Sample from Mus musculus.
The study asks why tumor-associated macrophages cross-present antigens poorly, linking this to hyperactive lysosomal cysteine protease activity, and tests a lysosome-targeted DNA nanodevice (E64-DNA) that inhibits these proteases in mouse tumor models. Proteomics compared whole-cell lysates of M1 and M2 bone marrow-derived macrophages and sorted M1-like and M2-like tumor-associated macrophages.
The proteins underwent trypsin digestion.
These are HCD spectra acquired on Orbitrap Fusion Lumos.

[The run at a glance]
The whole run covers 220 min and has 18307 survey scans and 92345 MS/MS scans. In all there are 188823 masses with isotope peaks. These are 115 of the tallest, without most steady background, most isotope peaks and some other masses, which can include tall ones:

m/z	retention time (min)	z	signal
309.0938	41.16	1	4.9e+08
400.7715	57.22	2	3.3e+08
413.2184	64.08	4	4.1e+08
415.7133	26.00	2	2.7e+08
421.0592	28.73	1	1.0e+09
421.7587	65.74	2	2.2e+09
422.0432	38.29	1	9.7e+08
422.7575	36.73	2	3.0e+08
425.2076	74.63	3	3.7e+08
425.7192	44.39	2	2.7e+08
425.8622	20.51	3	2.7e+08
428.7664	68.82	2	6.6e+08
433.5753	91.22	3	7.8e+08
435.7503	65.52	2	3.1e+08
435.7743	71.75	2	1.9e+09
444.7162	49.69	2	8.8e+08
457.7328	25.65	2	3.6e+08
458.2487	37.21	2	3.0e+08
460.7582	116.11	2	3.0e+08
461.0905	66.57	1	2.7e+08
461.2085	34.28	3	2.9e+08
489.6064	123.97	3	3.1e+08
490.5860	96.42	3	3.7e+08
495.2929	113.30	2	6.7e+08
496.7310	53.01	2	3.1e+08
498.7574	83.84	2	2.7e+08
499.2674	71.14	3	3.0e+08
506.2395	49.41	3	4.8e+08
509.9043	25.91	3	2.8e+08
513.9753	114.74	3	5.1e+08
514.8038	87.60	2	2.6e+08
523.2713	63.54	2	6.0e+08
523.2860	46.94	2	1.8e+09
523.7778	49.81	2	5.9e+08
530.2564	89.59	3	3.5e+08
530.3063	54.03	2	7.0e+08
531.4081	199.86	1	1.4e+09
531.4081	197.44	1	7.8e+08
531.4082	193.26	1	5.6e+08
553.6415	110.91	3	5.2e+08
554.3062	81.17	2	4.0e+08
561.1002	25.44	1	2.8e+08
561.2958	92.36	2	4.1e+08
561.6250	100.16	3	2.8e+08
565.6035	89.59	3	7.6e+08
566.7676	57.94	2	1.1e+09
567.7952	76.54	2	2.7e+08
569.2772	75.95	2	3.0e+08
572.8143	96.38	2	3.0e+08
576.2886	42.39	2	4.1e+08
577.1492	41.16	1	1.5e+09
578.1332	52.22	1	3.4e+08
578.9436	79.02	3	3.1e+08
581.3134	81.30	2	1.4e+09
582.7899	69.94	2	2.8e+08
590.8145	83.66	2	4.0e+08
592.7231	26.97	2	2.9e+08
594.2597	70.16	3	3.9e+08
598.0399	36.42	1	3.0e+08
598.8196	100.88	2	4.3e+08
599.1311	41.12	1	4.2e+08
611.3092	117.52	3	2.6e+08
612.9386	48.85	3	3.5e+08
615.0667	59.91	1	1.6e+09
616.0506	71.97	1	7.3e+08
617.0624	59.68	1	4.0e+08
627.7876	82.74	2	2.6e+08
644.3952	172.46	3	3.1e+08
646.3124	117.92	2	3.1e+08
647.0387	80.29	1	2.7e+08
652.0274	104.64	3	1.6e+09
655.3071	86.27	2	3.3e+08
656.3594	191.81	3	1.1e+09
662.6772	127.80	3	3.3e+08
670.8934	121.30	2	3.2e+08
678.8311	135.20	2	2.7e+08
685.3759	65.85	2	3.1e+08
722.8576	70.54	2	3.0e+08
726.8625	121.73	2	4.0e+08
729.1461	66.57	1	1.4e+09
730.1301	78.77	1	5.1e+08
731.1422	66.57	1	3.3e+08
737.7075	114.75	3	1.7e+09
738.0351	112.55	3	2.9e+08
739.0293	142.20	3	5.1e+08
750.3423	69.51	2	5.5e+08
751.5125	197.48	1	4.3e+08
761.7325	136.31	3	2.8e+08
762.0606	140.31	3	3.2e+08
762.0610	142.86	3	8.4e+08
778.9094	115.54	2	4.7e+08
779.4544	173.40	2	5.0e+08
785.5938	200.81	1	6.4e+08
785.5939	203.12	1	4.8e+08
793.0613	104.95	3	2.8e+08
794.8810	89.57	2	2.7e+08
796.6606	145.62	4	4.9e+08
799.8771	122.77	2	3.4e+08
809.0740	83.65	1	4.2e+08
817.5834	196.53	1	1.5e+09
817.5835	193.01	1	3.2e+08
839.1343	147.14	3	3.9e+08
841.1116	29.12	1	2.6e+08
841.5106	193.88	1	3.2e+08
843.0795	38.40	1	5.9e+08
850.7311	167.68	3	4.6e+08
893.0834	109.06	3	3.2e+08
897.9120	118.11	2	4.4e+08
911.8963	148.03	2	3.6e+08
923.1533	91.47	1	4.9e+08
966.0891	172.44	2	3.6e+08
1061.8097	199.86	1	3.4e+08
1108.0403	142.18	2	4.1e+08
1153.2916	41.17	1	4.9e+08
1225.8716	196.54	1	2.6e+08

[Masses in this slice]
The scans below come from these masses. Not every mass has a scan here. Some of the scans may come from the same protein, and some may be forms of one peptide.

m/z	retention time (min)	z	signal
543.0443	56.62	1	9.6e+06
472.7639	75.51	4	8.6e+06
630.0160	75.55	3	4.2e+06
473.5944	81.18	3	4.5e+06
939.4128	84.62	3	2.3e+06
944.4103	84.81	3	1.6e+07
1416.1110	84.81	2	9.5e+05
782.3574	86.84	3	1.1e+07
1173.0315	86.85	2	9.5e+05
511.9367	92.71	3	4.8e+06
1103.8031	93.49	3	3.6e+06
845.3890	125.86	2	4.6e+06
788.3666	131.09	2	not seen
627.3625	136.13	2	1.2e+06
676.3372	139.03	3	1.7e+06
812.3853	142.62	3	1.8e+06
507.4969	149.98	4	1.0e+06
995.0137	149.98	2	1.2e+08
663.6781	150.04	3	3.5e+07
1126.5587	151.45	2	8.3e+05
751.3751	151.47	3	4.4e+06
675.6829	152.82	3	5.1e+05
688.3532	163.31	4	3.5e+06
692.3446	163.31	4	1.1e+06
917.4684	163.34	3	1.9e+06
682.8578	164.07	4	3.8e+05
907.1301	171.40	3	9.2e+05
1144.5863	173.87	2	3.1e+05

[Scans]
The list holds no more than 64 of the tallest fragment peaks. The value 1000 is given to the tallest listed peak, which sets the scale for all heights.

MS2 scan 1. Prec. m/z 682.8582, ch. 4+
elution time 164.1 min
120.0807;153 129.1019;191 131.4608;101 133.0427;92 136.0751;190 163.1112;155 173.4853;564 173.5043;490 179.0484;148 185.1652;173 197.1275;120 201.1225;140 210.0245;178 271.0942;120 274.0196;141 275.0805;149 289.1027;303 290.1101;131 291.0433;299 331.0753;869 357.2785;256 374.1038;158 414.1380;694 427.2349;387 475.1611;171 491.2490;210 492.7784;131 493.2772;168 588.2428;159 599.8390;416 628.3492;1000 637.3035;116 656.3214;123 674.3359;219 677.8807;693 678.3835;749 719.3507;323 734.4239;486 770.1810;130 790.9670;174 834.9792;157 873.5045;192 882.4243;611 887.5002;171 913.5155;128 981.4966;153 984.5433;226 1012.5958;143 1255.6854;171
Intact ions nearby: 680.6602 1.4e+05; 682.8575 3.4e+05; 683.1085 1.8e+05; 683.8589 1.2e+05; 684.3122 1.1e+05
Best hit: GGC[Carbamidomethyl]EAIVDTGTSLLVGPVEEVKELQK
Posterior probability: 90%
Protein: Cathepsin D (Ctsd, P18242)
Peaks accounted for:
129.1019 → y1-H2O
133.0427 → Imm-C(cam)
275.0805 → b3
475.1611 → b5
588.2428 → b6
599.8390 → y10^2
628.3492 → y11^2
677.8807 → y12^2
678.3835 → y12^2 M+1
734.4239 → y13^2
790.9670 → y14^2
873.5045 → y7
913.5155 → y17^2
984.5433 → y8-H2O
1255.6854 → y11

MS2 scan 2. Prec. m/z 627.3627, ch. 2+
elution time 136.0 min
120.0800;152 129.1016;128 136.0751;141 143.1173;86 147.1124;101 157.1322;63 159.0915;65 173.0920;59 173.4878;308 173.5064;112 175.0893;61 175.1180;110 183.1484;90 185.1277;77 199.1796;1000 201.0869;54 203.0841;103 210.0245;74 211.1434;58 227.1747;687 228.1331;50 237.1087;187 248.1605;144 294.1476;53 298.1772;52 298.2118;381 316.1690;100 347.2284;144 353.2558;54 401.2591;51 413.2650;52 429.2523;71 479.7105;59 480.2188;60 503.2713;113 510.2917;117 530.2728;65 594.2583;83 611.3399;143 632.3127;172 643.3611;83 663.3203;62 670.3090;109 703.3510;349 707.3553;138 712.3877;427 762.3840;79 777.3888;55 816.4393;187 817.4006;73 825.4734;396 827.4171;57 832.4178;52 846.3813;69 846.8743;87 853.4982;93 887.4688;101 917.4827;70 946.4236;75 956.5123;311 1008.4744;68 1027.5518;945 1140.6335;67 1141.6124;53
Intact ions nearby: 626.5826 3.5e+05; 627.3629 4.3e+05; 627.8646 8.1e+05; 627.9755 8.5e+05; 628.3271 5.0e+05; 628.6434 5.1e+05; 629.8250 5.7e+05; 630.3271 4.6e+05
Best hit: LLAMLTTYVTK
Posterior probability: 99%
Protein: Protein C19orf12 homolog (Q8WUR0)
Peaks accounted for:
129.1016 → y1-H2O
136.0751 → Imm-Y
147.1124 → y1
157.1322 → internal LA-CO
175.0893 → internal AM-CO
185.1277 → internal LA
199.1796 → a2
203.0841 → internal AM
227.1747 → b2
248.1605 → y2
298.2118 → b3
316.1690 → internal LAM
347.2284 → y3
401.2591 → a4
429.2523 → b4
510.2917 → y4
611.3399 → y5
712.3877 → y6
825.4734 → y7
956.5123 → y8
1027.5518 → y9
1140.6335 → y10

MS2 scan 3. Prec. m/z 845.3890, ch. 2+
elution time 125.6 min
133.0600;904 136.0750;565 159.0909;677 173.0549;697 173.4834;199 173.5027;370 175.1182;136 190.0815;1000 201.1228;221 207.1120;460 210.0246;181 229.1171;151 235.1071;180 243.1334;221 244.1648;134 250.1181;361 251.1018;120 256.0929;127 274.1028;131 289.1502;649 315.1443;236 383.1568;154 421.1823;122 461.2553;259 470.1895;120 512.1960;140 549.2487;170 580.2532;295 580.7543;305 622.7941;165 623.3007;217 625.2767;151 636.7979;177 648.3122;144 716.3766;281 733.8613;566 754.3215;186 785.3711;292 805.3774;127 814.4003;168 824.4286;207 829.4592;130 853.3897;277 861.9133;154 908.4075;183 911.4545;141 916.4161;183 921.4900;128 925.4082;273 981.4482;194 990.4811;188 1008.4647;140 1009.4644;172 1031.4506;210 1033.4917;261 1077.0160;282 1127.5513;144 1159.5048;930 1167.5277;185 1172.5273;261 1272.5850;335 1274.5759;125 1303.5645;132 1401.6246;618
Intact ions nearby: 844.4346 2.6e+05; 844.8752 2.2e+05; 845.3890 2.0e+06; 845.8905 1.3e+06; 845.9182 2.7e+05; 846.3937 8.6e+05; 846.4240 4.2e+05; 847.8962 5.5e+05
Best hit: AYWQVHMDQLEVGN
Posterior probability: 99%
Protein: Cathepsin D (Ctsd, P18242)
Peaks accounted for:
133.0600 → y1
136.0750 → Imm-Y
159.0909 → Imm-W
173.0549 → y2-NH3
190.0815 → y2
201.1228 → internal EV-CO
207.1120 → a2
229.1171 → internal EV
235.1071 → b2
243.1334 → internal LE
289.1502 → y3
315.1443 → internal WQ
421.1823 → b3
549.2487 → b4
580.2532 → b9^2
580.7543 → b9^2 M+1
636.7979 → b10^2
648.3122 → b5
785.3711 → b6
916.4161 → b7
1031.4506 → b8
1159.5048 → b9
1272.5850 → b10
1401.6246 → b11

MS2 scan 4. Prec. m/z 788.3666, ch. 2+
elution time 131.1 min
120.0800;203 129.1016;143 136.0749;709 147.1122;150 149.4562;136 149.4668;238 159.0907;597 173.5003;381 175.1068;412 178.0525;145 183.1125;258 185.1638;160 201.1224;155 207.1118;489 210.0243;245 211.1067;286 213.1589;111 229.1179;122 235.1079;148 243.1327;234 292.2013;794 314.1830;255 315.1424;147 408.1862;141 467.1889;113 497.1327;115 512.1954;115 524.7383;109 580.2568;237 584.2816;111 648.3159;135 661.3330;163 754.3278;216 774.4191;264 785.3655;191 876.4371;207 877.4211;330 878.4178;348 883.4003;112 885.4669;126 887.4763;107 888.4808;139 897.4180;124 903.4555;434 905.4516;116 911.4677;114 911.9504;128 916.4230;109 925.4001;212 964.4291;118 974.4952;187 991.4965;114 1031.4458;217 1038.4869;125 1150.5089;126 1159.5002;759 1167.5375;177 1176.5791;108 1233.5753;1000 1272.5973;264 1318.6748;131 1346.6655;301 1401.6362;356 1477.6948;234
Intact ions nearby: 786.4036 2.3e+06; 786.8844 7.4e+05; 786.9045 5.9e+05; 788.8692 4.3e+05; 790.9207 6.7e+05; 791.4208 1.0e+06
Compared with scan 3, the neutral mass is about 114.04 Da lighter. Shared peaks include scan 3's b5, b6, b7, b8, b9, b9^2, b10 and b11. Shifted by that mass: that scan's y3 to 175.1068 (y2 here).
Best hit: AYWQVHMDQLEVG
Posterior probability: 99%
Protein: Cathepsin D (Ctsd, P18242)
Peaks accounted for:
136.0749 → Imm-Y
159.0907 → Imm-W
175.1068 → y2
207.1118 → a2
235.1079 → b2
512.1954 → internal HMDQ
580.2568 → b9^2
648.3159 → b5
785.3655 → b6
916.4230 → b7
1031.4458 → b8
1159.5002 → b9
1272.5973 → b10
1401.6362 → b11

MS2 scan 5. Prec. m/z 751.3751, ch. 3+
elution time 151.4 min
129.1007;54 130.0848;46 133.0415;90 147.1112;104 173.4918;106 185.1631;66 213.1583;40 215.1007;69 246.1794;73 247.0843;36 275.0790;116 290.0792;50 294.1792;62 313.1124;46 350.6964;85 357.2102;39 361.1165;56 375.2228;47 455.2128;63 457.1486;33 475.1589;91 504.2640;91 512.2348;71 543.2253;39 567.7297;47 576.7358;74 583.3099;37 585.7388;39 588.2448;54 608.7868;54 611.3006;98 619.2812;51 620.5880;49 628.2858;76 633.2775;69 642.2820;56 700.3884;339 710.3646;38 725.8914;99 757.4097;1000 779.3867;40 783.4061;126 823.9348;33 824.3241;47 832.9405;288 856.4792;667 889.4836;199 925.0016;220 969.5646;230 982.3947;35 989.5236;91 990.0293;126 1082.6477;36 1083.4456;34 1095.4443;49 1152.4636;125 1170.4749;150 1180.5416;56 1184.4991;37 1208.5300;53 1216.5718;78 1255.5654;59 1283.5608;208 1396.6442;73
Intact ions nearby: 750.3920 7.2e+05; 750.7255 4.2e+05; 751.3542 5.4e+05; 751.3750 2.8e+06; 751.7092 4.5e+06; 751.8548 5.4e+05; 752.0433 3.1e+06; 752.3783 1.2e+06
Against scan 1, the neutral mass is about 476.30 Da lighter. Shared peaks include scan 1's b3, b5 and b6.
Best hit: GGC[Carbamidomethyl]EAIVDTGTSLLVGPVEEVK with a sodium ion in place of a proton (+21.982 Da) (unlocalised)
Posterior probability: 90%
Protein: Cathepsin D (Ctsd, P18242)
Peaks accounted for:
129.1007 → y1-H2O
130.0848 → y1-NH3
133.0415 → Imm-C(cam)
147.1112 → y1
185.1631 → internal IV-CO
213.1583 → internal IV
246.1794 → y2
247.0843 → a3
275.0790 → b3
290.0792 → internal C[Carbamidomethyl]E
350.6964 → y6^2
357.2102 → y3-H2O
361.1165 → internal C[Carbamidomethyl]EA
375.2228 → y3
455.2128 → internal PVEE
457.1486 → b5-H2O
475.1589 → b5
504.2640 → y4
588.2448 → b6
700.3884 → y6
757.4097 → y7
783.4061 → y15^2
823.9348 → y16-H2O^2
824.3241 → b8
832.9405 → y16^2
856.4792 → y8
889.4836 → y17^2
925.0016 → y18^2
969.5646 → y9
982.3947 → b10
989.5236 → y19^2
990.0293 → y19^2 M+1
1082.6477 → y10
1083.4456 → b11
1152.4636 → b12-H2O
1170.4749 → b12
1255.5654 → a13
1283.5608 → b13
1396.6442 → b14

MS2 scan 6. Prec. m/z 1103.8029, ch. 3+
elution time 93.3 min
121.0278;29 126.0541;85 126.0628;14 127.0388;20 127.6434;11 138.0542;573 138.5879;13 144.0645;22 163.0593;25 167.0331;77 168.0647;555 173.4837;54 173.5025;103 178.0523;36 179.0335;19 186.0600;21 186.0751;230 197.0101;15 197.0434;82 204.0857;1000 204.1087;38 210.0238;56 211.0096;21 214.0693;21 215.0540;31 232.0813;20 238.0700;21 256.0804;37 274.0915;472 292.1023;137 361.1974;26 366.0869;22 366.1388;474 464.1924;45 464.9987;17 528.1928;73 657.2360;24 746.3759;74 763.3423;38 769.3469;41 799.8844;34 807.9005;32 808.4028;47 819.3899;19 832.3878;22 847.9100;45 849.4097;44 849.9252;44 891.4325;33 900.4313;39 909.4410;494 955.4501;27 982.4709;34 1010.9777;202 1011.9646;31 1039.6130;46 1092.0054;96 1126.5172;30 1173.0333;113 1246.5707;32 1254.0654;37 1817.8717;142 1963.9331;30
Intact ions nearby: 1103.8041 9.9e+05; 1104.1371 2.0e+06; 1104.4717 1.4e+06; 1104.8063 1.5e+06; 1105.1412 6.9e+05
Best hit: YYHGELSYLN[Glycan:HexNAc3Hex4Fuc1NeuAc1]VTR
Posterior probability: 90%
Protein: Cathepsin D (Ctsd, P18242)
Peaks accounted for:
138.0542 → HexNAc fragment
138.5879 → y2^2
144.0645 → HexNAc fragment
168.0647 → HexNAc-2H2O
186.0751 → HexNAc-H2O
204.0857 → HexNAc
274.0915 → NeuAc-H2O
292.1023 → NeuAc
366.1388 → HexHexNAc
464.1924 → b3
528.1928 → Hex2HexNAc
657.2360 → HexHexNAcNeuAc
763.3423 → b6
807.9005 → Y0^2
808.4028 → Y0^2 M+1
909.4410 → Y1^2
982.4709 → Y1+Fuc^2
1010.9777 → Y2^2
1092.0054 → Y3^2
1126.5172 → b9
1173.0333 → Y4^2
1254.0654 → Y5^2
1817.8717 → Y1
1963.9331 → Y1+Fuc

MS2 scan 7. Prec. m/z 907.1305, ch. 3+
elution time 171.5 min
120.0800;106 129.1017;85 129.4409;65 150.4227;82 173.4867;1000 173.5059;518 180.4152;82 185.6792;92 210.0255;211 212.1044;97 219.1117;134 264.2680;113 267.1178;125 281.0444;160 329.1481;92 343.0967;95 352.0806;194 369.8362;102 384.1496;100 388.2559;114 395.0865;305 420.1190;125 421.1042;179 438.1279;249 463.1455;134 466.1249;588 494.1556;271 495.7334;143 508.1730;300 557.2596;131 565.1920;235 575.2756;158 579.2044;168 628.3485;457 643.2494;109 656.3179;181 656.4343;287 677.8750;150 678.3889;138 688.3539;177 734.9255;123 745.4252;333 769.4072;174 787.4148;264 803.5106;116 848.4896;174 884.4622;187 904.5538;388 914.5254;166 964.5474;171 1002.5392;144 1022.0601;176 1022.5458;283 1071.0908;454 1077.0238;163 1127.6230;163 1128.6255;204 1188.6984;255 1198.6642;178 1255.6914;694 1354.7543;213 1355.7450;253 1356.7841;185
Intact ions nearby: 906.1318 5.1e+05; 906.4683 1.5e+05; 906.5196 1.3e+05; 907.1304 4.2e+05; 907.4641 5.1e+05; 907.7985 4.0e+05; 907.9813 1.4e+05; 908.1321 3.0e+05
Best hit: GGC[Trioxidation]EAIVDTGTSLLVGPVEEVKELQK
Posterior probability: 35%
Other candidates: another sequence or form [65%]
Protein: Cathepsin D (Ctsd, P18242), if the peptide is right
Peaks accounted for:
129.1017 → y1-H2O
352.0806 → internal C[Trioxidation]EA
388.2559 → y3
395.0865 → b4
438.1279 → a5
466.1249 → b5
579.2044 → b6
628.3485 → y11^2
677.8750 → y12^2
1002.5392 → y8
1071.0908 → y20^2
1127.6230 → y21^2
1198.6642 → y10
1255.6914 → y11
1354.7543 → y12

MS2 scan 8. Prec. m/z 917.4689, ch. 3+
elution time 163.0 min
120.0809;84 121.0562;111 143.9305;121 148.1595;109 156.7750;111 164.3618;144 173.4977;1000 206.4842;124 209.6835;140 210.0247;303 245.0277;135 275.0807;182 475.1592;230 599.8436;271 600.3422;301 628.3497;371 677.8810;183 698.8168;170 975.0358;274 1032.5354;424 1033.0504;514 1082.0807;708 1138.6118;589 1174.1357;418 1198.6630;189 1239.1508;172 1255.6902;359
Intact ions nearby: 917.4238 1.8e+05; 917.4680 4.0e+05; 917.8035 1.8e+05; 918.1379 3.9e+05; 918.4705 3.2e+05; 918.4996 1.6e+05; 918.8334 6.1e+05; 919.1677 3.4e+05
Best hit: GGC[Carbamidomethyl]EAIVDTGTSLLVGPVEEVKELQK with a sodium ion in place of a proton (+21.982 Da); the site is not settled
Posterior probability: 40%
Other candidates: another sequence or form [60%]
Protein: Cathepsin D (Ctsd, P18242), if the peptide is right
Peaks accounted for:
275.0807 → b3
475.1592 → b5
599.8436 → y10^2
600.3422 → y10^2 M+1
628.3497 → y11^2
677.8810 → y12^2
1032.5354 → y19^2
1082.0807 → y20^2
1138.6118 → y21^2
1174.1357 → y22^2
1198.6630 → y10
1255.6902 → y11

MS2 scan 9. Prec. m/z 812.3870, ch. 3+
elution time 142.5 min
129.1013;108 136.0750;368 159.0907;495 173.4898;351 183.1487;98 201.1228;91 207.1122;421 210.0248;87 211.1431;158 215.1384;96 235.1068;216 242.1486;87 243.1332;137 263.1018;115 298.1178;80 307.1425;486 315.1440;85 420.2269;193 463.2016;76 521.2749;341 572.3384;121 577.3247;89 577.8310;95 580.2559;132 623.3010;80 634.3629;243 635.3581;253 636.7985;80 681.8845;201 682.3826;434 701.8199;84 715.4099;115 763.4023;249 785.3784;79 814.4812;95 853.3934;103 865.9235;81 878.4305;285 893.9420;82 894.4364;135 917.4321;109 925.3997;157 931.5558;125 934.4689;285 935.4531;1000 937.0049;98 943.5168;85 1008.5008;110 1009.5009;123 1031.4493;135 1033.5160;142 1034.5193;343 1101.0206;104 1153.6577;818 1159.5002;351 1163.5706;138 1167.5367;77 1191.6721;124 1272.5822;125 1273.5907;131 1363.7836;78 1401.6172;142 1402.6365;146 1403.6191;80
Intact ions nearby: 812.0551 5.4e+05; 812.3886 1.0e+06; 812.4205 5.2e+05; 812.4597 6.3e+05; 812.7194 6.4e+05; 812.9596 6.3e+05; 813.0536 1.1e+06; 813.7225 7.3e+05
Relative to scan 3, this peptide measures about 745.38 Da heavier. Shared peaks include scan 3's b2, b6, b8, b9, b9^2, b10, b10^2 and b11. Moved by the same mass: that scan's y1 to 878.4305 (y7 here), y2 to 935.4531 (y8 here), y3 to 1034.5193 (y9 here).
Best hit: AYWQVHMDQLEVGN[Deamidated]ELTLC[Carbamidomethyl]K
Posterior probability: 99%
Protein: Cathepsin D (Ctsd, P18242)
Peaks accounted for:
129.1013 → y1-H2O
136.0750 → Imm-Y
159.0907 → Imm-W
207.1122 → a2
215.1384 → internal LT
235.1068 → b2
242.1486 → internal QL
243.1332 → internal LE
307.1425 → y2
315.1440 → internal WQ
420.2269 → y3
521.2749 → y4
580.2559 → b9^2
634.3629 → y5
636.7985 → b10^2
763.4023 → y6
785.3784 → b6
878.4305 → y7
894.4364 → y15^2
917.4321 → y8-H2O
935.4531 → y8
1031.4493 → b8
1034.5193 → y9
1101.0206 → y18^2
1159.5002 → b9
1163.5706 → y10
1272.5822 → b10
1273.5907 → b10 M+1
1401.6172 → b11

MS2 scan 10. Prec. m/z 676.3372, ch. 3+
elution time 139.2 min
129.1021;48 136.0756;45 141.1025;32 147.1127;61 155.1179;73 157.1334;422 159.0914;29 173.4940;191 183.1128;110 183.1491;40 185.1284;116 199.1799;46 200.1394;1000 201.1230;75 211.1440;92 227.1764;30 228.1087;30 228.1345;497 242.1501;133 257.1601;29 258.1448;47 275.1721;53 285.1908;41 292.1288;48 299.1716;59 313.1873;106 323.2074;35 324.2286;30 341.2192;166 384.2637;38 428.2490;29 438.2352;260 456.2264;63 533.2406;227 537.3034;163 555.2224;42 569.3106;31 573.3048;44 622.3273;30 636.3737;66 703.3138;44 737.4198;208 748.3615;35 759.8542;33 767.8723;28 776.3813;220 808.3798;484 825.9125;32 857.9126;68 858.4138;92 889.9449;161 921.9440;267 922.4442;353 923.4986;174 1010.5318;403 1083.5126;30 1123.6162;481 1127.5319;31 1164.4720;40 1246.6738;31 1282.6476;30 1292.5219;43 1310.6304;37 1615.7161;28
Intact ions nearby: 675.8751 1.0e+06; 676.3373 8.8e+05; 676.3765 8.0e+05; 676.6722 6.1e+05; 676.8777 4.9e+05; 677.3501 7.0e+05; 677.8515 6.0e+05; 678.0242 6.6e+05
Best hit: AIGAVPLIQGEYM[Oxidation]IPC[Carbamidomethyl]EK with a sodium ion in place of a proton (+21.982 Da) (unlocalised)
Posterior probability: 90%
Protein: Cathepsin D (Ctsd, P18242)
Peaks accounted for:
129.1021 → y1-H2O
136.0756 → Imm-Y
147.1127 → y1
157.1334 → a2
185.1284 → b2
228.1345 → internal GAV
242.1501 → b3
258.1448 → y2-H2O
285.1908 → a4
299.1716 → internal IQG
313.1873 → b4
324.2286 → internal PLI
341.2192 → internal IGAV
533.2406 → y4
703.3138 → y11^2
759.8542 → y12^2
776.3813 → y13-CH4SO^2
808.3798 → y13^2
825.9125 → y14-CH4SO^2
857.9126 → y14^2
858.4138 → y14^2 M+1
889.9449 → y16-CH4SO^2
921.9440 → y16^2
922.4442 → y16^2 M+1
1164.4720 → y9
1292.5219 → y10

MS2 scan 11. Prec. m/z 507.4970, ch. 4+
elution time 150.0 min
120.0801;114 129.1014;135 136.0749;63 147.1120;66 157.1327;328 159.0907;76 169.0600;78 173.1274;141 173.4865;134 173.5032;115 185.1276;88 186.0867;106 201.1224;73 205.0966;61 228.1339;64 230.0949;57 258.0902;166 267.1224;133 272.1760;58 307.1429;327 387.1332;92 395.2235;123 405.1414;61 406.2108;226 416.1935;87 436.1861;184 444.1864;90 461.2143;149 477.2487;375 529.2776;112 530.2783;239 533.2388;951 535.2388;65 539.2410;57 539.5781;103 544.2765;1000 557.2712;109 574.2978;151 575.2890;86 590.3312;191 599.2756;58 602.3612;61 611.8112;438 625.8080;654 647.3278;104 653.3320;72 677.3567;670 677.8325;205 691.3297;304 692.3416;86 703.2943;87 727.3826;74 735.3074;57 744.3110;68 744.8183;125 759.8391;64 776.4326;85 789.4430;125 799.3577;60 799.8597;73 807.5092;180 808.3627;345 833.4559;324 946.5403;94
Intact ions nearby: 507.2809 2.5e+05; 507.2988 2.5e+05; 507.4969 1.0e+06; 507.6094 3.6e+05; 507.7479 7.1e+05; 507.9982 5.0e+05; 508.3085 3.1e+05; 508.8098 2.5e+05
Best hit: AIGAVPLIQGEYMIPC[Carbamidomethyl]EK plus a calcium ion in place of two protons (+37.947 Da), site not determined
Posterior probability: 40%
Other candidates: another sequence or form [60%]
Protein: Cathepsin D (Ctsd, P18242), if the peptide is right
Peaks accounted for:
129.1014 → y1-H2O
136.0749 → Imm-Y
147.1120 → y1
157.1327 → a2
185.1276 → b2
228.1339 → internal GAV
267.1224 → y4^2
387.1332 → internal PC[Carbamidomethyl]E
436.1861 → y3
533.2388 → y4
703.2943 → y11^2
759.8391 → y12^2
799.3577 → y13-H2O^2
799.8597 → y13-H2O^2 M+1
808.3627 → y13^2

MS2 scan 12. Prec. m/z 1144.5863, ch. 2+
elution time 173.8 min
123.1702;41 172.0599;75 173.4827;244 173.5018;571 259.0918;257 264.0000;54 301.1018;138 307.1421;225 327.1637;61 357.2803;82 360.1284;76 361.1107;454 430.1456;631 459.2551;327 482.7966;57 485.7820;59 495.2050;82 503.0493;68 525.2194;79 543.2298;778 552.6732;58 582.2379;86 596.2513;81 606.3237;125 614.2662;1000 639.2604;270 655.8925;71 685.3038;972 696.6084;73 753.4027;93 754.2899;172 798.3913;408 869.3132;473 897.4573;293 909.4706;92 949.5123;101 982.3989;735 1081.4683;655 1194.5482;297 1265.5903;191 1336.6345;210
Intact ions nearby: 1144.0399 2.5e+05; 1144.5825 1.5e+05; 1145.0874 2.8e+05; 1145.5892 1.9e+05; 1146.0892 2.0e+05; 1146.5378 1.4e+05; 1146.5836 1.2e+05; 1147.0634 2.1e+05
Best hit: VIGIDLGTTYC[Carbamidomethyl]SVGVFFPGTGK
Posterior probability: 60%
Other candidates: another sequence or form [40%]
Protein: Heat shock 70 kDa protein 13 (Hspa13, Q8BM72), if the peptide is right
Peaks accounted for:
459.2551 → y5
606.3237 → y6
753.4027 → y7
909.4706 → y9

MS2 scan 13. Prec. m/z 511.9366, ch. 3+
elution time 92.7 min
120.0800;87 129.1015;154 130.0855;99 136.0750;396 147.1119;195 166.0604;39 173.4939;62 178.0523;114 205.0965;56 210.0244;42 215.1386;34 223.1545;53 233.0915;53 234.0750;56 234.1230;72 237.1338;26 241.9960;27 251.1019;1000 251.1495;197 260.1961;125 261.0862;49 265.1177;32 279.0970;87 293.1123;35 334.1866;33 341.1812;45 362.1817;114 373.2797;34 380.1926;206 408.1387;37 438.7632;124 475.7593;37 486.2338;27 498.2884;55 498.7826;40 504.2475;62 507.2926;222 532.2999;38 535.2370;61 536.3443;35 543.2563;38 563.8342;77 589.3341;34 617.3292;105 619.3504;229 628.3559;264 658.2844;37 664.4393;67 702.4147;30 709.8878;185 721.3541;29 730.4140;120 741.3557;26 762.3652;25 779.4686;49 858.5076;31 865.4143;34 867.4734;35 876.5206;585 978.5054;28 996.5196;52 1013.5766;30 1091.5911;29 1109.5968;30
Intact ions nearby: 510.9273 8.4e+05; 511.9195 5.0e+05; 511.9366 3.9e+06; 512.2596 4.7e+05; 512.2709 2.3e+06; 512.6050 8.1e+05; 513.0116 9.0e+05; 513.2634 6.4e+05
Best hit: N[Deamidated]YELHPDKYILK
Posterior probability: 99%
Protein: Cathepsin D (Ctsd, P18242)
Peaks accounted for:
129.1015 → y1-H2O
130.0855 → y1-NH3
136.0750 → Imm-Y
147.1119 → y1
223.1545 → internal LH-CO
251.1019 → a2
251.1495 → internal LH
260.1961 → y2
261.0862 → b2-H2O
265.1177 → internal YE-CO
279.0970 → b2
293.1123 → internal YE
341.1812 → internal PDK
362.1817 → internal ELH-H2O
373.2797 → y3
380.1926 → internal ELH
408.1387 → b3
438.7632 → y7^2
498.2884 → y8-H2O^2
498.7826 → y8-NH3^2
504.2475 → internal PDKY
507.2926 → y8^2
536.3443 → y4
543.2563 → internal YELH
563.8342 → y9^2
617.3292 → internal PDKYI
619.3504 → y10-H2O^2
628.3559 → y10^2
658.2844 → b5
664.4393 → y5
709.8878 → y11^2
730.4140 → internal PDKYIL
779.4686 → y6
858.5076 → y7-H2O
876.5206 → y7
1013.5766 → y8

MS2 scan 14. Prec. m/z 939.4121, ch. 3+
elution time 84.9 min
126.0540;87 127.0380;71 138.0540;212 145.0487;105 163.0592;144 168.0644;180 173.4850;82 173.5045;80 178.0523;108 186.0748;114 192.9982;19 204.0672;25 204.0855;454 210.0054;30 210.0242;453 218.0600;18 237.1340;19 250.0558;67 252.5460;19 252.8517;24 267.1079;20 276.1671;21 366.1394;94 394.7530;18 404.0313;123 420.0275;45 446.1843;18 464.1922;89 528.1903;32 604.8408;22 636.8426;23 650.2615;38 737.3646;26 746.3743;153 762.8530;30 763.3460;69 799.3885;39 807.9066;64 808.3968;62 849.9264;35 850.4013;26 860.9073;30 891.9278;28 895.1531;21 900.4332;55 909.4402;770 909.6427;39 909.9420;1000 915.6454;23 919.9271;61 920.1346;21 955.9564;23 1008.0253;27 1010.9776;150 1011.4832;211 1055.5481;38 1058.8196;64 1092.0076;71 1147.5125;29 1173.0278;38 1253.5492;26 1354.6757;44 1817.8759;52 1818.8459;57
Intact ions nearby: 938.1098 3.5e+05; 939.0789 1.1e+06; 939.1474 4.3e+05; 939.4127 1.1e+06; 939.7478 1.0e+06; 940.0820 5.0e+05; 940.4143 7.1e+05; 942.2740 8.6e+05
Best hit: YYHGELSYLNVTR, glycosylated (about 1200 Da of glycan, composition uncertain), taking the precursor as the M+1 isotope peak
Posterior probability: 90%
Protein: Cathepsin D (Ctsd, P18242)
Peaks accounted for:
138.0540 → HexNAc fragment
168.0644 → HexNAc-2H2O
186.0748 → HexNAc-H2O
204.0855 → HexNAc
276.1671 → y2
366.1394 → HexHexNAc
446.1843 → b3-H2O
464.1922 → b3
528.1903 → Hex2HexNAc
650.2615 → b5
763.3460 → b6
807.9066 → Y0^2
909.4402 → Y1^2
909.9420 → Y1^2 M+1
1010.9776 → Y2^2
1011.4832 → Y2^2 M+1
1092.0076 → Y3^2
1173.0278 → Y4^2
1817.8759 → Y1

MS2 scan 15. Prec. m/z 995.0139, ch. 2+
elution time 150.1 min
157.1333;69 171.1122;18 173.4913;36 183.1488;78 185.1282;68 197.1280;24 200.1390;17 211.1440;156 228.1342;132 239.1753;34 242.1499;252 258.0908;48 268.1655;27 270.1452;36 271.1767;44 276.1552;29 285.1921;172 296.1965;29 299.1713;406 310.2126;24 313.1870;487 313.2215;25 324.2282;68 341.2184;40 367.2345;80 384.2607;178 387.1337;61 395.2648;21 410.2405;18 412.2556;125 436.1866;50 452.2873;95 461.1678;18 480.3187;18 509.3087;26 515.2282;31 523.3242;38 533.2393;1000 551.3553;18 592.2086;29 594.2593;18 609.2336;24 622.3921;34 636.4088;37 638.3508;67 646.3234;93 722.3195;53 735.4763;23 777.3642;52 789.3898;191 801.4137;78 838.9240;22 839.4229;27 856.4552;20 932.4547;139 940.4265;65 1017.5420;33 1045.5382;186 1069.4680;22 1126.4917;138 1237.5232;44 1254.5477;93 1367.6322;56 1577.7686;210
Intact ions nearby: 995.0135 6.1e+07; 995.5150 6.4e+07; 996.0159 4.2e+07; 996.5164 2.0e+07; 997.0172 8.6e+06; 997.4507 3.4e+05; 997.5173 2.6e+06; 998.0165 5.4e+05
Relative to scan 10, this peptide measures about 37.98 Da lighter. Recurring here: that scan's b2, b3, b4 and y4. Shifted by that mass, divided by the ion's charge: scan 10's y9 to 1126.4917, y10 to 1254.5477, y13^2 to 789.3898, y14^2 to 838.9240.
Best hit: AIGAVPLIQGEYMIPC[Carbamidomethyl]EK
Posterior probability: 99%
Protein: Cathepsin D (Ctsd, P18242)
Peaks accounted for:
157.1333 → a2
171.1122 → internal IG
183.1488 → internal PL-CO
185.1282 → b2
197.1280 → internal VP
211.1440 → internal PL
228.1342 → internal GAV
242.1499 → b3
258.0908 → internal PC[Carbamidomethyl]
268.1655 → internal AVP
276.1552 → y2
285.1921 → a4
299.1713 → internal IQG
310.2126 → internal VPL
313.1870 → b4
324.2282 → internal PLI
341.2184 → internal IGAV
384.2607 → a5
387.1337 → internal PC[Carbamidomethyl]E
412.2556 → b5
436.1866 → y3
452.2873 → internal PLIQ
509.3087 → b6
515.2282 → y4-H2O
533.2393 → y4
622.3921 → b7
638.3508 → internal PLIQGE
646.3234 → y5
735.4763 → b8
777.3642 → y6
789.3898 → y13^2
838.9240 → y14^2
839.4229 → y14^2 M+1
940.4265 → y7
1069.4680 → y8
1126.4917 → y9
1237.5232 → y10-NH3
1254.5477 → y10
1367.6322 → y11
1577.7686 → y13

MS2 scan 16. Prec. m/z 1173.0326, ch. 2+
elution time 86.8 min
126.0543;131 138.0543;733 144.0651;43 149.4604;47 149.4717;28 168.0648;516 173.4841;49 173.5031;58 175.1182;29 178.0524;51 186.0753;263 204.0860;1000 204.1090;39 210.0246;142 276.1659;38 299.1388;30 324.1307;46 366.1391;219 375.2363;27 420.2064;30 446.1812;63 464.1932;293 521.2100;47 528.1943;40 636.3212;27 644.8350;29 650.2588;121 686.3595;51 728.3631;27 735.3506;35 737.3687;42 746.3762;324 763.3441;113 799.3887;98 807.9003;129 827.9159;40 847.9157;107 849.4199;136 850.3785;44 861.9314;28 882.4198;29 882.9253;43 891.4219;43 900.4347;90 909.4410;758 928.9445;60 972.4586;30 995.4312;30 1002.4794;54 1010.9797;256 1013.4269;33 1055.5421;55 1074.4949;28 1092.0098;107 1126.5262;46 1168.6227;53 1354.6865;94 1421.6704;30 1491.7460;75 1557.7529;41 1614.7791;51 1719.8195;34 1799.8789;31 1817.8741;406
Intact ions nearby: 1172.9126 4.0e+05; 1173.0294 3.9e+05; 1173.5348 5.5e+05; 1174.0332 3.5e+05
Best hit: YYHGELSYLN[Glycan:HexNAc2Hex2]VTR
Posterior probability: 90%
Protein: Cathepsin D (Ctsd, P18242)
Peaks accounted for:
138.0543 → HexNAc fragment
144.0651 → HexNAc fragment
168.0648 → HexNAc-2H2O
175.1182 → y1
186.0753 → HexNAc-H2O
204.0860 → HexNAc
276.1659 → y2
299.1388 → a2
324.1307 → internal HGE
366.1391 → HexHexNAc
375.2363 → y3
446.1812 → b3-H2O
464.1932 → b3
521.2100 → b4
528.1943 → Hex2HexNAc
636.3212 → y11-NH3^2
644.8350 → y11^2
650.2588 → b5
735.3506 → a6
763.3441 → b6
807.9003 → Y0^2
850.3785 → b7
909.4410 → Y1^2
995.4312 → b8-H2O
1010.9797 → Y2^2
1013.4269 → b8
1092.0098 → Y3^2
1126.5262 → b9
1614.7791 → Y0
1817.8741 → Y1

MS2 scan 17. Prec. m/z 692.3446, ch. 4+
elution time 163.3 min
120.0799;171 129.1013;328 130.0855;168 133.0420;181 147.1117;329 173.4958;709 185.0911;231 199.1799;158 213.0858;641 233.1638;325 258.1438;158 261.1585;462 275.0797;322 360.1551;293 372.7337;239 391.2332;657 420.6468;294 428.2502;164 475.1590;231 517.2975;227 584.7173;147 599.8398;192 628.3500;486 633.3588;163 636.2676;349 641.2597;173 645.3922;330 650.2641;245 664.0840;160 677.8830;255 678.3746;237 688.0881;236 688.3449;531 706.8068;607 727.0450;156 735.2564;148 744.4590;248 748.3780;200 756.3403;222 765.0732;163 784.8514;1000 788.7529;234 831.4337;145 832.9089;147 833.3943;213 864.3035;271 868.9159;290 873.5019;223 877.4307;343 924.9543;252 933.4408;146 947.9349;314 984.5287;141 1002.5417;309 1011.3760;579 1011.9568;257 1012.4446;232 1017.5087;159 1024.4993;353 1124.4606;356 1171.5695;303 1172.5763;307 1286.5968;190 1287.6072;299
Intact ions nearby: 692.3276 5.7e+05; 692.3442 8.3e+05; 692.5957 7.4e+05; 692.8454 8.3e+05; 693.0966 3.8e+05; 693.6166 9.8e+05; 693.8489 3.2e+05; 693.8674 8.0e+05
Best hit: GGC[Carbamidomethyl]EAIVDTGTSLLVGPVEEVKELQK with a calcium ion in place of two protons (+37.947 Da) (unlocalised)
Posterior probability: 40%
Other candidates: another sequence or form [60%]
Protein: Cathepsin D (Ctsd, P18242), if the peptide is right
Peaks accounted for:
129.1013 → y1-H2O
130.0855 → y1-NH3
133.0420 → Imm-C(cam)
147.1117 → y1
258.1438 → y2-NH3
275.0797 → b3
372.7337 → y6^2
428.2502 → y7-H2O^2
475.1590 → b5
517.2975 → y4
599.8398 → y10^2
628.3500 → y11^2
645.3922 → y5
677.8830 → y12^2
688.0881 → precursor-NH3^4
688.3449 → precursor-NH3^4 M+1
727.0450 → y20^3
744.4590 → y6
831.4337 → y23^3
873.5019 → y7
984.5287 → y8-H2O
1002.5417 → y8

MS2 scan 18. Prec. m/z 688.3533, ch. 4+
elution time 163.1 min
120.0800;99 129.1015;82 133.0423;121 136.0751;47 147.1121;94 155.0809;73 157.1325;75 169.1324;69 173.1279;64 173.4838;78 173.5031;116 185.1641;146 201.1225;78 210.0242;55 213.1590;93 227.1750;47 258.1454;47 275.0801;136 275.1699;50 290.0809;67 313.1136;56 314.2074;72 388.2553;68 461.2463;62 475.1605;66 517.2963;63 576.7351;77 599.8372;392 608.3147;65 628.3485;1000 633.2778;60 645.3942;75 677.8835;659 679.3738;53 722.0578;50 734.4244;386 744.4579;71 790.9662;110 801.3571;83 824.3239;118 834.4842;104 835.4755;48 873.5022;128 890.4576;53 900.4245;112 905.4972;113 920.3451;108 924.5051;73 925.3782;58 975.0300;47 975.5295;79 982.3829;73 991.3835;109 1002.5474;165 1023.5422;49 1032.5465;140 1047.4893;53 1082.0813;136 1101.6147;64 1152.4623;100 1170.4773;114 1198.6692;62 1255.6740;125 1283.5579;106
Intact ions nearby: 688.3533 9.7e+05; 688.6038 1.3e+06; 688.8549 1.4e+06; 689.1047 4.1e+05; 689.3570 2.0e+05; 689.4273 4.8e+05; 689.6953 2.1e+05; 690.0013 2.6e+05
Compared with scan 1, the neutral mass is about 21.98 Da heavier. Recurring here: scan 1's b5, y7, y10^2, y11, y11^2, y12^2, y13^2 and y14^2.
Best hit: GGC[Carbamidomethyl]EAIVDTGTSLLVGPVEEVKELQK, carrying a sodium ion in place of a proton (+21.982 Da) at an undetermined site
Posterior probability: 90%
Protein: Cathepsin D (Ctsd, P18242)
Peaks accounted for:
129.1015 → y1-H2O
133.0423 → Imm-C(cam)
147.1121 → y1
155.0809 → internal GP
173.1279 → internal SL-CO
185.1641 → internal IV-CO
201.1225 → internal SL
213.1590 → internal IV
227.1750 → internal LL
258.1454 → y2-NH3
275.0801 → b3
275.1699 → y2
290.0809 → internal C[Carbamidomethyl]E
314.2074 → internal SLL
388.2553 → y3
475.1605 → b5
517.2963 → y4
599.8372 → y10^2
628.3485 → y11^2
645.3942 → y5
677.8835 → y12^2
734.4244 → y13^2
744.4579 → y6
790.9662 → y14^2
824.3239 → b8
834.4842 → y15^2
873.5022 → y7
925.3782 → b9
982.3829 → b10
1002.5474 → y8
1023.5422 → y19-H2O^2
1032.5465 → y19^2
1082.0813 → y20^2
1101.6147 → y9
1152.4623 → b12-H2O
1170.4773 → b12
1198.6692 → y10
1255.6740 → y11
1283.5579 → b13

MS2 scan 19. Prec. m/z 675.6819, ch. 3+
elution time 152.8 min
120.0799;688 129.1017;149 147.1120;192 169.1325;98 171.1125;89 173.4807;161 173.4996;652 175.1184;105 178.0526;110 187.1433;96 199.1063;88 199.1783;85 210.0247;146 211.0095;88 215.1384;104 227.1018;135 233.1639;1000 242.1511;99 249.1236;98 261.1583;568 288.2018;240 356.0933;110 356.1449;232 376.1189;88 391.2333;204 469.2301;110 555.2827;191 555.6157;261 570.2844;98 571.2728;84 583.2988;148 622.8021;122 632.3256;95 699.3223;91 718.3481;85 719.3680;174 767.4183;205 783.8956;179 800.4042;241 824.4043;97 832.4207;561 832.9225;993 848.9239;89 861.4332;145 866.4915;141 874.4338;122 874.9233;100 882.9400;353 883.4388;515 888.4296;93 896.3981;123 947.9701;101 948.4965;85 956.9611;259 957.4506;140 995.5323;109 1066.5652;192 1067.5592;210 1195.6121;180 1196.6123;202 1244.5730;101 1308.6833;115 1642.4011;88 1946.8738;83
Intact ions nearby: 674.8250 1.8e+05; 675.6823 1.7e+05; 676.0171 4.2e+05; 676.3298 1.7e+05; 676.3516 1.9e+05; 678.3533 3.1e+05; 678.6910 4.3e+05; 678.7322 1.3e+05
Best hit: IFTPEELEAEVGRYPFK
Posterior probability: 99%
Protein: Heat shock 70 kDa protein 13 (Hspa13, Q8BM72)
Peaks accounted for:
120.0799 → Imm-F
129.1017 → y1-H2O
147.1120 → y1
171.1125 → internal TP-CO
199.1063 → internal TP
227.1018 → internal PE
233.1639 → a2
249.1236 → internal FT
261.1583 → b2
356.1449 → internal PEE
391.2333 → y3
469.2301 → internal PEEL
555.2827 → y14^3
555.6157 → y14^3 M+1
570.2844 → b5-H2O
699.3223 → b6-H2O
719.3680 → y12^2
767.4183 → y6
783.8956 → y13^2
832.4207 → y14^2
832.9225 → y14^2 M+1
866.4915 → y7
874.4338 → y15-NH3^2
882.9400 → y15^2
883.4388 → y15^2 M+1
947.9701 → y16-NH3^2
995.5323 → y8
1066.5652 → y9
1067.5592 → y9 M+1
1195.6121 → y10
1196.6123 → y10 M+1
1308.6833 → y11

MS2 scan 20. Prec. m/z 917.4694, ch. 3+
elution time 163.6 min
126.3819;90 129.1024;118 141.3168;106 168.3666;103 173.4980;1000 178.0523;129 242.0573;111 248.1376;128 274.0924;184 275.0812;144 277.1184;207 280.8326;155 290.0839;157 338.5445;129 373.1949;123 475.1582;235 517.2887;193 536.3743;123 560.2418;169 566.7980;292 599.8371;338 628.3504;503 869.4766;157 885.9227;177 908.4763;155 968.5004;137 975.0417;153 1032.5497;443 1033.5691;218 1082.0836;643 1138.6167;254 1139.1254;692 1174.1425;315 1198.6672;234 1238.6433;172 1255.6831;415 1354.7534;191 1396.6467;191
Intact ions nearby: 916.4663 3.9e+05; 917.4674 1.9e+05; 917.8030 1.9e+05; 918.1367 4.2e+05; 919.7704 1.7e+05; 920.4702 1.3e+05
Best hit: GGC[Carbamidomethyl]EAIVDTGTSLLVGPVEEVKELQK, carrying a sodium ion in place of a proton (+21.982 Da) at an undetermined site
Posterior probability: 40%
Other candidates: another sequence or form [60%]
Protein: Cathepsin D (Ctsd, P18242), if the peptide is right
Peaks accounted for:
129.1024 → y1-H2O
275.0812 → b3
475.1582 → b5
517.2887 → y4
599.8371 → y10^2
628.3504 → y11^2
1032.5497 → y19^2
1082.0836 → y20^2
1138.6167 → y21^2
1174.1425 → y22^2
1198.6672 → y10
1238.6433 → y23^2
1255.6831 → y11
1354.7534 → y12
1396.6467 → b14

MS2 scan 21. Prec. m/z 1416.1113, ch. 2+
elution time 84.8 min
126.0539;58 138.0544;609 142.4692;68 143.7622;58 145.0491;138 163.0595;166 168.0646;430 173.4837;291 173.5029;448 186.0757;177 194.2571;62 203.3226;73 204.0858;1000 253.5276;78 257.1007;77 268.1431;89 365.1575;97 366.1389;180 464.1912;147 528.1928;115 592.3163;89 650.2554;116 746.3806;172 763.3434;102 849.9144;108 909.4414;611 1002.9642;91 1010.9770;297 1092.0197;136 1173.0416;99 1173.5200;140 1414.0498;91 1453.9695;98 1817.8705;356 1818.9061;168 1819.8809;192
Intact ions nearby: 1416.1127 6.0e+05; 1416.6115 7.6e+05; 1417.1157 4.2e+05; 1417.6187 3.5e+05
Best hit: YYHGELSYLN[Glycan:HexNAc2Hex5]VTR
Posterior probability: 90%
Protein: Cathepsin D (Ctsd, P18242)
Peaks accounted for:
138.0544 → HexNAc fragment
168.0646 → HexNAc-2H2O
186.0757 → HexNAc-H2O
204.0858 → HexNAc
366.1389 → HexHexNAc
464.1912 → b3
528.1928 → Hex2HexNAc
650.2554 → b5
763.3434 → b6
909.4414 → Y1^2
1010.9770 → Y2^2
1092.0197 → Y3^2
1173.0416 → Y4^2
1817.8705 → Y1

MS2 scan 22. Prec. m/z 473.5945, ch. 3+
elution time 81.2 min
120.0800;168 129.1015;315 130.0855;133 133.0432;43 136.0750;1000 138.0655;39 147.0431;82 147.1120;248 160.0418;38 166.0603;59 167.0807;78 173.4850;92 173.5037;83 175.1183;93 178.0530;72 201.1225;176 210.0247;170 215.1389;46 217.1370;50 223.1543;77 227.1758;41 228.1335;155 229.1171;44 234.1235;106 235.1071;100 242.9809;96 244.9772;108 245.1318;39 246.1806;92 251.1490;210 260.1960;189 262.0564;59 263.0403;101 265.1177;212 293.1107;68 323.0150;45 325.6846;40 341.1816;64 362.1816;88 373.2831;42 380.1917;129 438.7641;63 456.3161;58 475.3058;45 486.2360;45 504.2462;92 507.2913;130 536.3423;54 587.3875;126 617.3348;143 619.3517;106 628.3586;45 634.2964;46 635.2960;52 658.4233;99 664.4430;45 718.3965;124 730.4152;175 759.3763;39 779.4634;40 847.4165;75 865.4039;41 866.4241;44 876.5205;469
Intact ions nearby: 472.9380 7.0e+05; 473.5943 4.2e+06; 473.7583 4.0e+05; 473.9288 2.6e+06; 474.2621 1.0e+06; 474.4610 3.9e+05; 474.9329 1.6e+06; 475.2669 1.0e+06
Against scan 13, this peptide measures about 115.03 Da lighter. The peaks in common include that scan's y3, y4, y5, y6, y7, y7^2, y8^2 and y10^2. Moved by the same mass: that scan's b3 to 293.1107 (b2 here).
Best hit: YELHPDKYILK
Posterior probability: 99%
Protein: Cathepsin D (Ctsd, P18242)
Peaks accounted for:
129.1015 → y1-H2O
130.0855 → y1-NH3
136.0750 → Imm-Y
147.1120 → y1
260.1960 → y2
265.1177 → a2
293.1107 → b2
341.1816 → internal PDK
362.1816 → internal ELH-H2O
373.2831 → y3
380.1917 → internal ELH
438.7641 → y7^2
504.2462 → internal PDKY
507.2913 → y8^2
536.3423 → y4
619.3517 → y10-H2O^2
628.3586 → y10^2
664.4430 → y5
730.4152 → internal PDKYIL
779.4634 → y6
865.4039 → b7-H2O
876.5205 → y7

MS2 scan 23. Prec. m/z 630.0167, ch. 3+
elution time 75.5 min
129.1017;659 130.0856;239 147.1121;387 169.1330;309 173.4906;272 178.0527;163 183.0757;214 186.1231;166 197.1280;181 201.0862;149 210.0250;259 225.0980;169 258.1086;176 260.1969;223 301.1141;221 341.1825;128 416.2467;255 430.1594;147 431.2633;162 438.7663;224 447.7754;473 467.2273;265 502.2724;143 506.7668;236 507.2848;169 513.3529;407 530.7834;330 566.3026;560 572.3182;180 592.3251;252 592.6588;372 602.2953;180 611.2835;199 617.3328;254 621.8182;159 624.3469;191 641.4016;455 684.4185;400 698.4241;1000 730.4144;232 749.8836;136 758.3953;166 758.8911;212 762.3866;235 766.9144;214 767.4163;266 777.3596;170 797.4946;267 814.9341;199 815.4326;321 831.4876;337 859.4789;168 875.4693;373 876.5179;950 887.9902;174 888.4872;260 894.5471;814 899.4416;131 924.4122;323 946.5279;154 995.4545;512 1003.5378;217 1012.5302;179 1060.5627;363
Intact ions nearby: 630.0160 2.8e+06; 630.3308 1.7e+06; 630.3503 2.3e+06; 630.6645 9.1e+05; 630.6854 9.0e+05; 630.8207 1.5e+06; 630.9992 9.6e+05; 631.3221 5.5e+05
Against scan 22, this peptide measures about 469.27 Da heavier. Shared peaks include scan 22's y1, y2, y7, y7^2 and y8^2. Shifted by that mass: scan 22's b2 to 762.3866 (b7 here).
Best hit: LGGKNYELHPDKYILK
Posterior probability: 99%
Protein: Cathepsin D (Ctsd, P18242)
Peaks accounted for:
129.1017 → y1-H2O
130.0856 → y1-NH3
147.1121 → y1
260.1969 → y2
341.1825 → internal PDK
438.7663 → y7^2
506.7668 → b9^2
507.2848 → y8^2
592.3251 → y15^3
592.6588 → y15^3 M+1
617.3328 → internal PDKYI
624.3469 → precursor-NH3^3
730.4144 → internal PDKYIL
749.8836 → b13-NH3^2
758.3953 → b13^2
758.8911 → b13^2 M+1
762.3866 → b7
766.9144 → y12^2
767.4163 → y12^2 M+1
814.9341 → b14^2
815.4326 → b14^2 M+1
859.4789 → y14^2
875.4693 → b8
876.5179 → y7
887.9902 → y15^2
888.4872 → y15^2 M+1
1012.5302 → b9
Probably mixed in: LTHGDSPSEAPVGPLGQVK, charge 3, m/z 630.33; its peaks: y4 431.2633, b6 611.2835, y6 641.4016, y7 698.4241, y8 797.4946, y9 894.5471, b9 924.4122, b10 995.4545

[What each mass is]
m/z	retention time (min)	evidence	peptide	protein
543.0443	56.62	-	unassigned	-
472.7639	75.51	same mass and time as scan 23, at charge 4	LGGKNYELHPDKYILK	Ctsd
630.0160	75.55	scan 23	LGGKNYELHPDKYILK	Ctsd
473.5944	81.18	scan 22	YELHPDKYILK	Ctsd
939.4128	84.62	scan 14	YYHGELSYLNVTR with an N-glycan of about 1200 Da, composition not settled, taking the precursor as the M+1 isotope peak	Ctsd
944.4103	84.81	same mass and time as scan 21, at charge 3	YYHGELSYLN[Glycan:HexNAc2Hex5]VTR	Ctsd
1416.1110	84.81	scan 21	YYHGELSYLN[Glycan:HexNAc2Hex5]VTR	Ctsd
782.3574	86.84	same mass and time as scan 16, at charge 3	YYHGELSYLN[Glycan:HexNAc2Hex2]VTR	Ctsd
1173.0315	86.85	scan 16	YYHGELSYLN[Glycan:HexNAc2Hex2]VTR	Ctsd
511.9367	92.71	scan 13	N[Deamidated]YELHPDKYILK	Ctsd
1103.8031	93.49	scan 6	YYHGELSYLN[Glycan:HexNAc3Hex4Fuc1NeuAc1]VTR	Ctsd
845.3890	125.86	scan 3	AYWQVHMDQLEVGN	Ctsd
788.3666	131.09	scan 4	AYWQVHMDQLEVG	Ctsd
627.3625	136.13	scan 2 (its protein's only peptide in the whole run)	LLAMLTTYVTK	Protein C19orf12 homolog (Q8WUR0) (rests on one peptide)
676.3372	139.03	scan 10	AIGAVPLIQGEYM[Oxidation]IPC[Carbamidomethyl]EK, carrying a sodium ion in place of a proton (+21.982 Da) at an undetermined site	Ctsd
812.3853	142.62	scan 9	AYWQVHMDQLEVGN[Deamidated]ELTLC[Carbamidomethyl]K	Ctsd
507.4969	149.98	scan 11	AIGAVPLIQGEYMIPC[Carbamidomethyl]EK plus a calcium ion in place of two protons (+37.947 Da), site not determined (only a guess)	Ctsd, if the peptide is right
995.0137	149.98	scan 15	AIGAVPLIQGEYMIPC[Carbamidomethyl]EK	Ctsd
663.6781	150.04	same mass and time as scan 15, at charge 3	AIGAVPLIQGEYMIPC[Carbamidomethyl]EK	Ctsd
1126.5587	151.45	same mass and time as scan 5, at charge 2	GGC[Carbamidomethyl]EAIVDTGTSLLVGPVEEVK with a sodium ion in place of a proton (+21.982 Da); the site is not settled	Ctsd
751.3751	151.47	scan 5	GGC[Carbamidomethyl]EAIVDTGTSLLVGPVEEVK with a sodium ion in place of a proton (+21.982 Da); the site is not settled	Ctsd
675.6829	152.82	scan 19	IFTPEELEAEVGRYPFK	Hspa13
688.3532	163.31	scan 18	GGC[Carbamidomethyl]EAIVDTGTSLLVGPVEEVKELQK, carrying a sodium ion in place of a proton (+21.982 Da) at an undetermined site	Ctsd
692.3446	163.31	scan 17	GGC[Carbamidomethyl]EAIVDTGTSLLVGPVEEVKELQK with a calcium ion in place of two protons (+37.947 Da); the site is not settled (only a guess)	Ctsd, if the peptide is right
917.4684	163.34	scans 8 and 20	GGC[Carbamidomethyl]EAIVDTGTSLLVGPVEEVKELQK and a sodium ion in place of a proton (+21.982 Da), position not fixed by the fragments (only a guess)	Ctsd, if the peptide is right
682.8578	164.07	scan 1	GGC[Carbamidomethyl]EAIVDTGTSLLVGPVEEVKELQK	Ctsd
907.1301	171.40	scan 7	GGC[Trioxidation]EAIVDTGTSLLVGPVEEVKELQK (only a guess)	Ctsd, if the peptide is right
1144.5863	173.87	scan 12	VIGIDLGTTYC[Carbamidomethyl]SVGVFFPGTGK (uncertain)	Hspa13, if the peptide is right

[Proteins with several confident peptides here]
- Scans 1, 3, 4, 5, 6, 9, 10, 13, 14, 15, 16, 18, 21, 22 and 23: 10 peptides of Cathepsin D (Ctsd, P18242). These scans cover residues 252-264, 266-329 and 340-355 of its 410 residues. Scans 7, 8, 11, 17 and 20 may belong here too.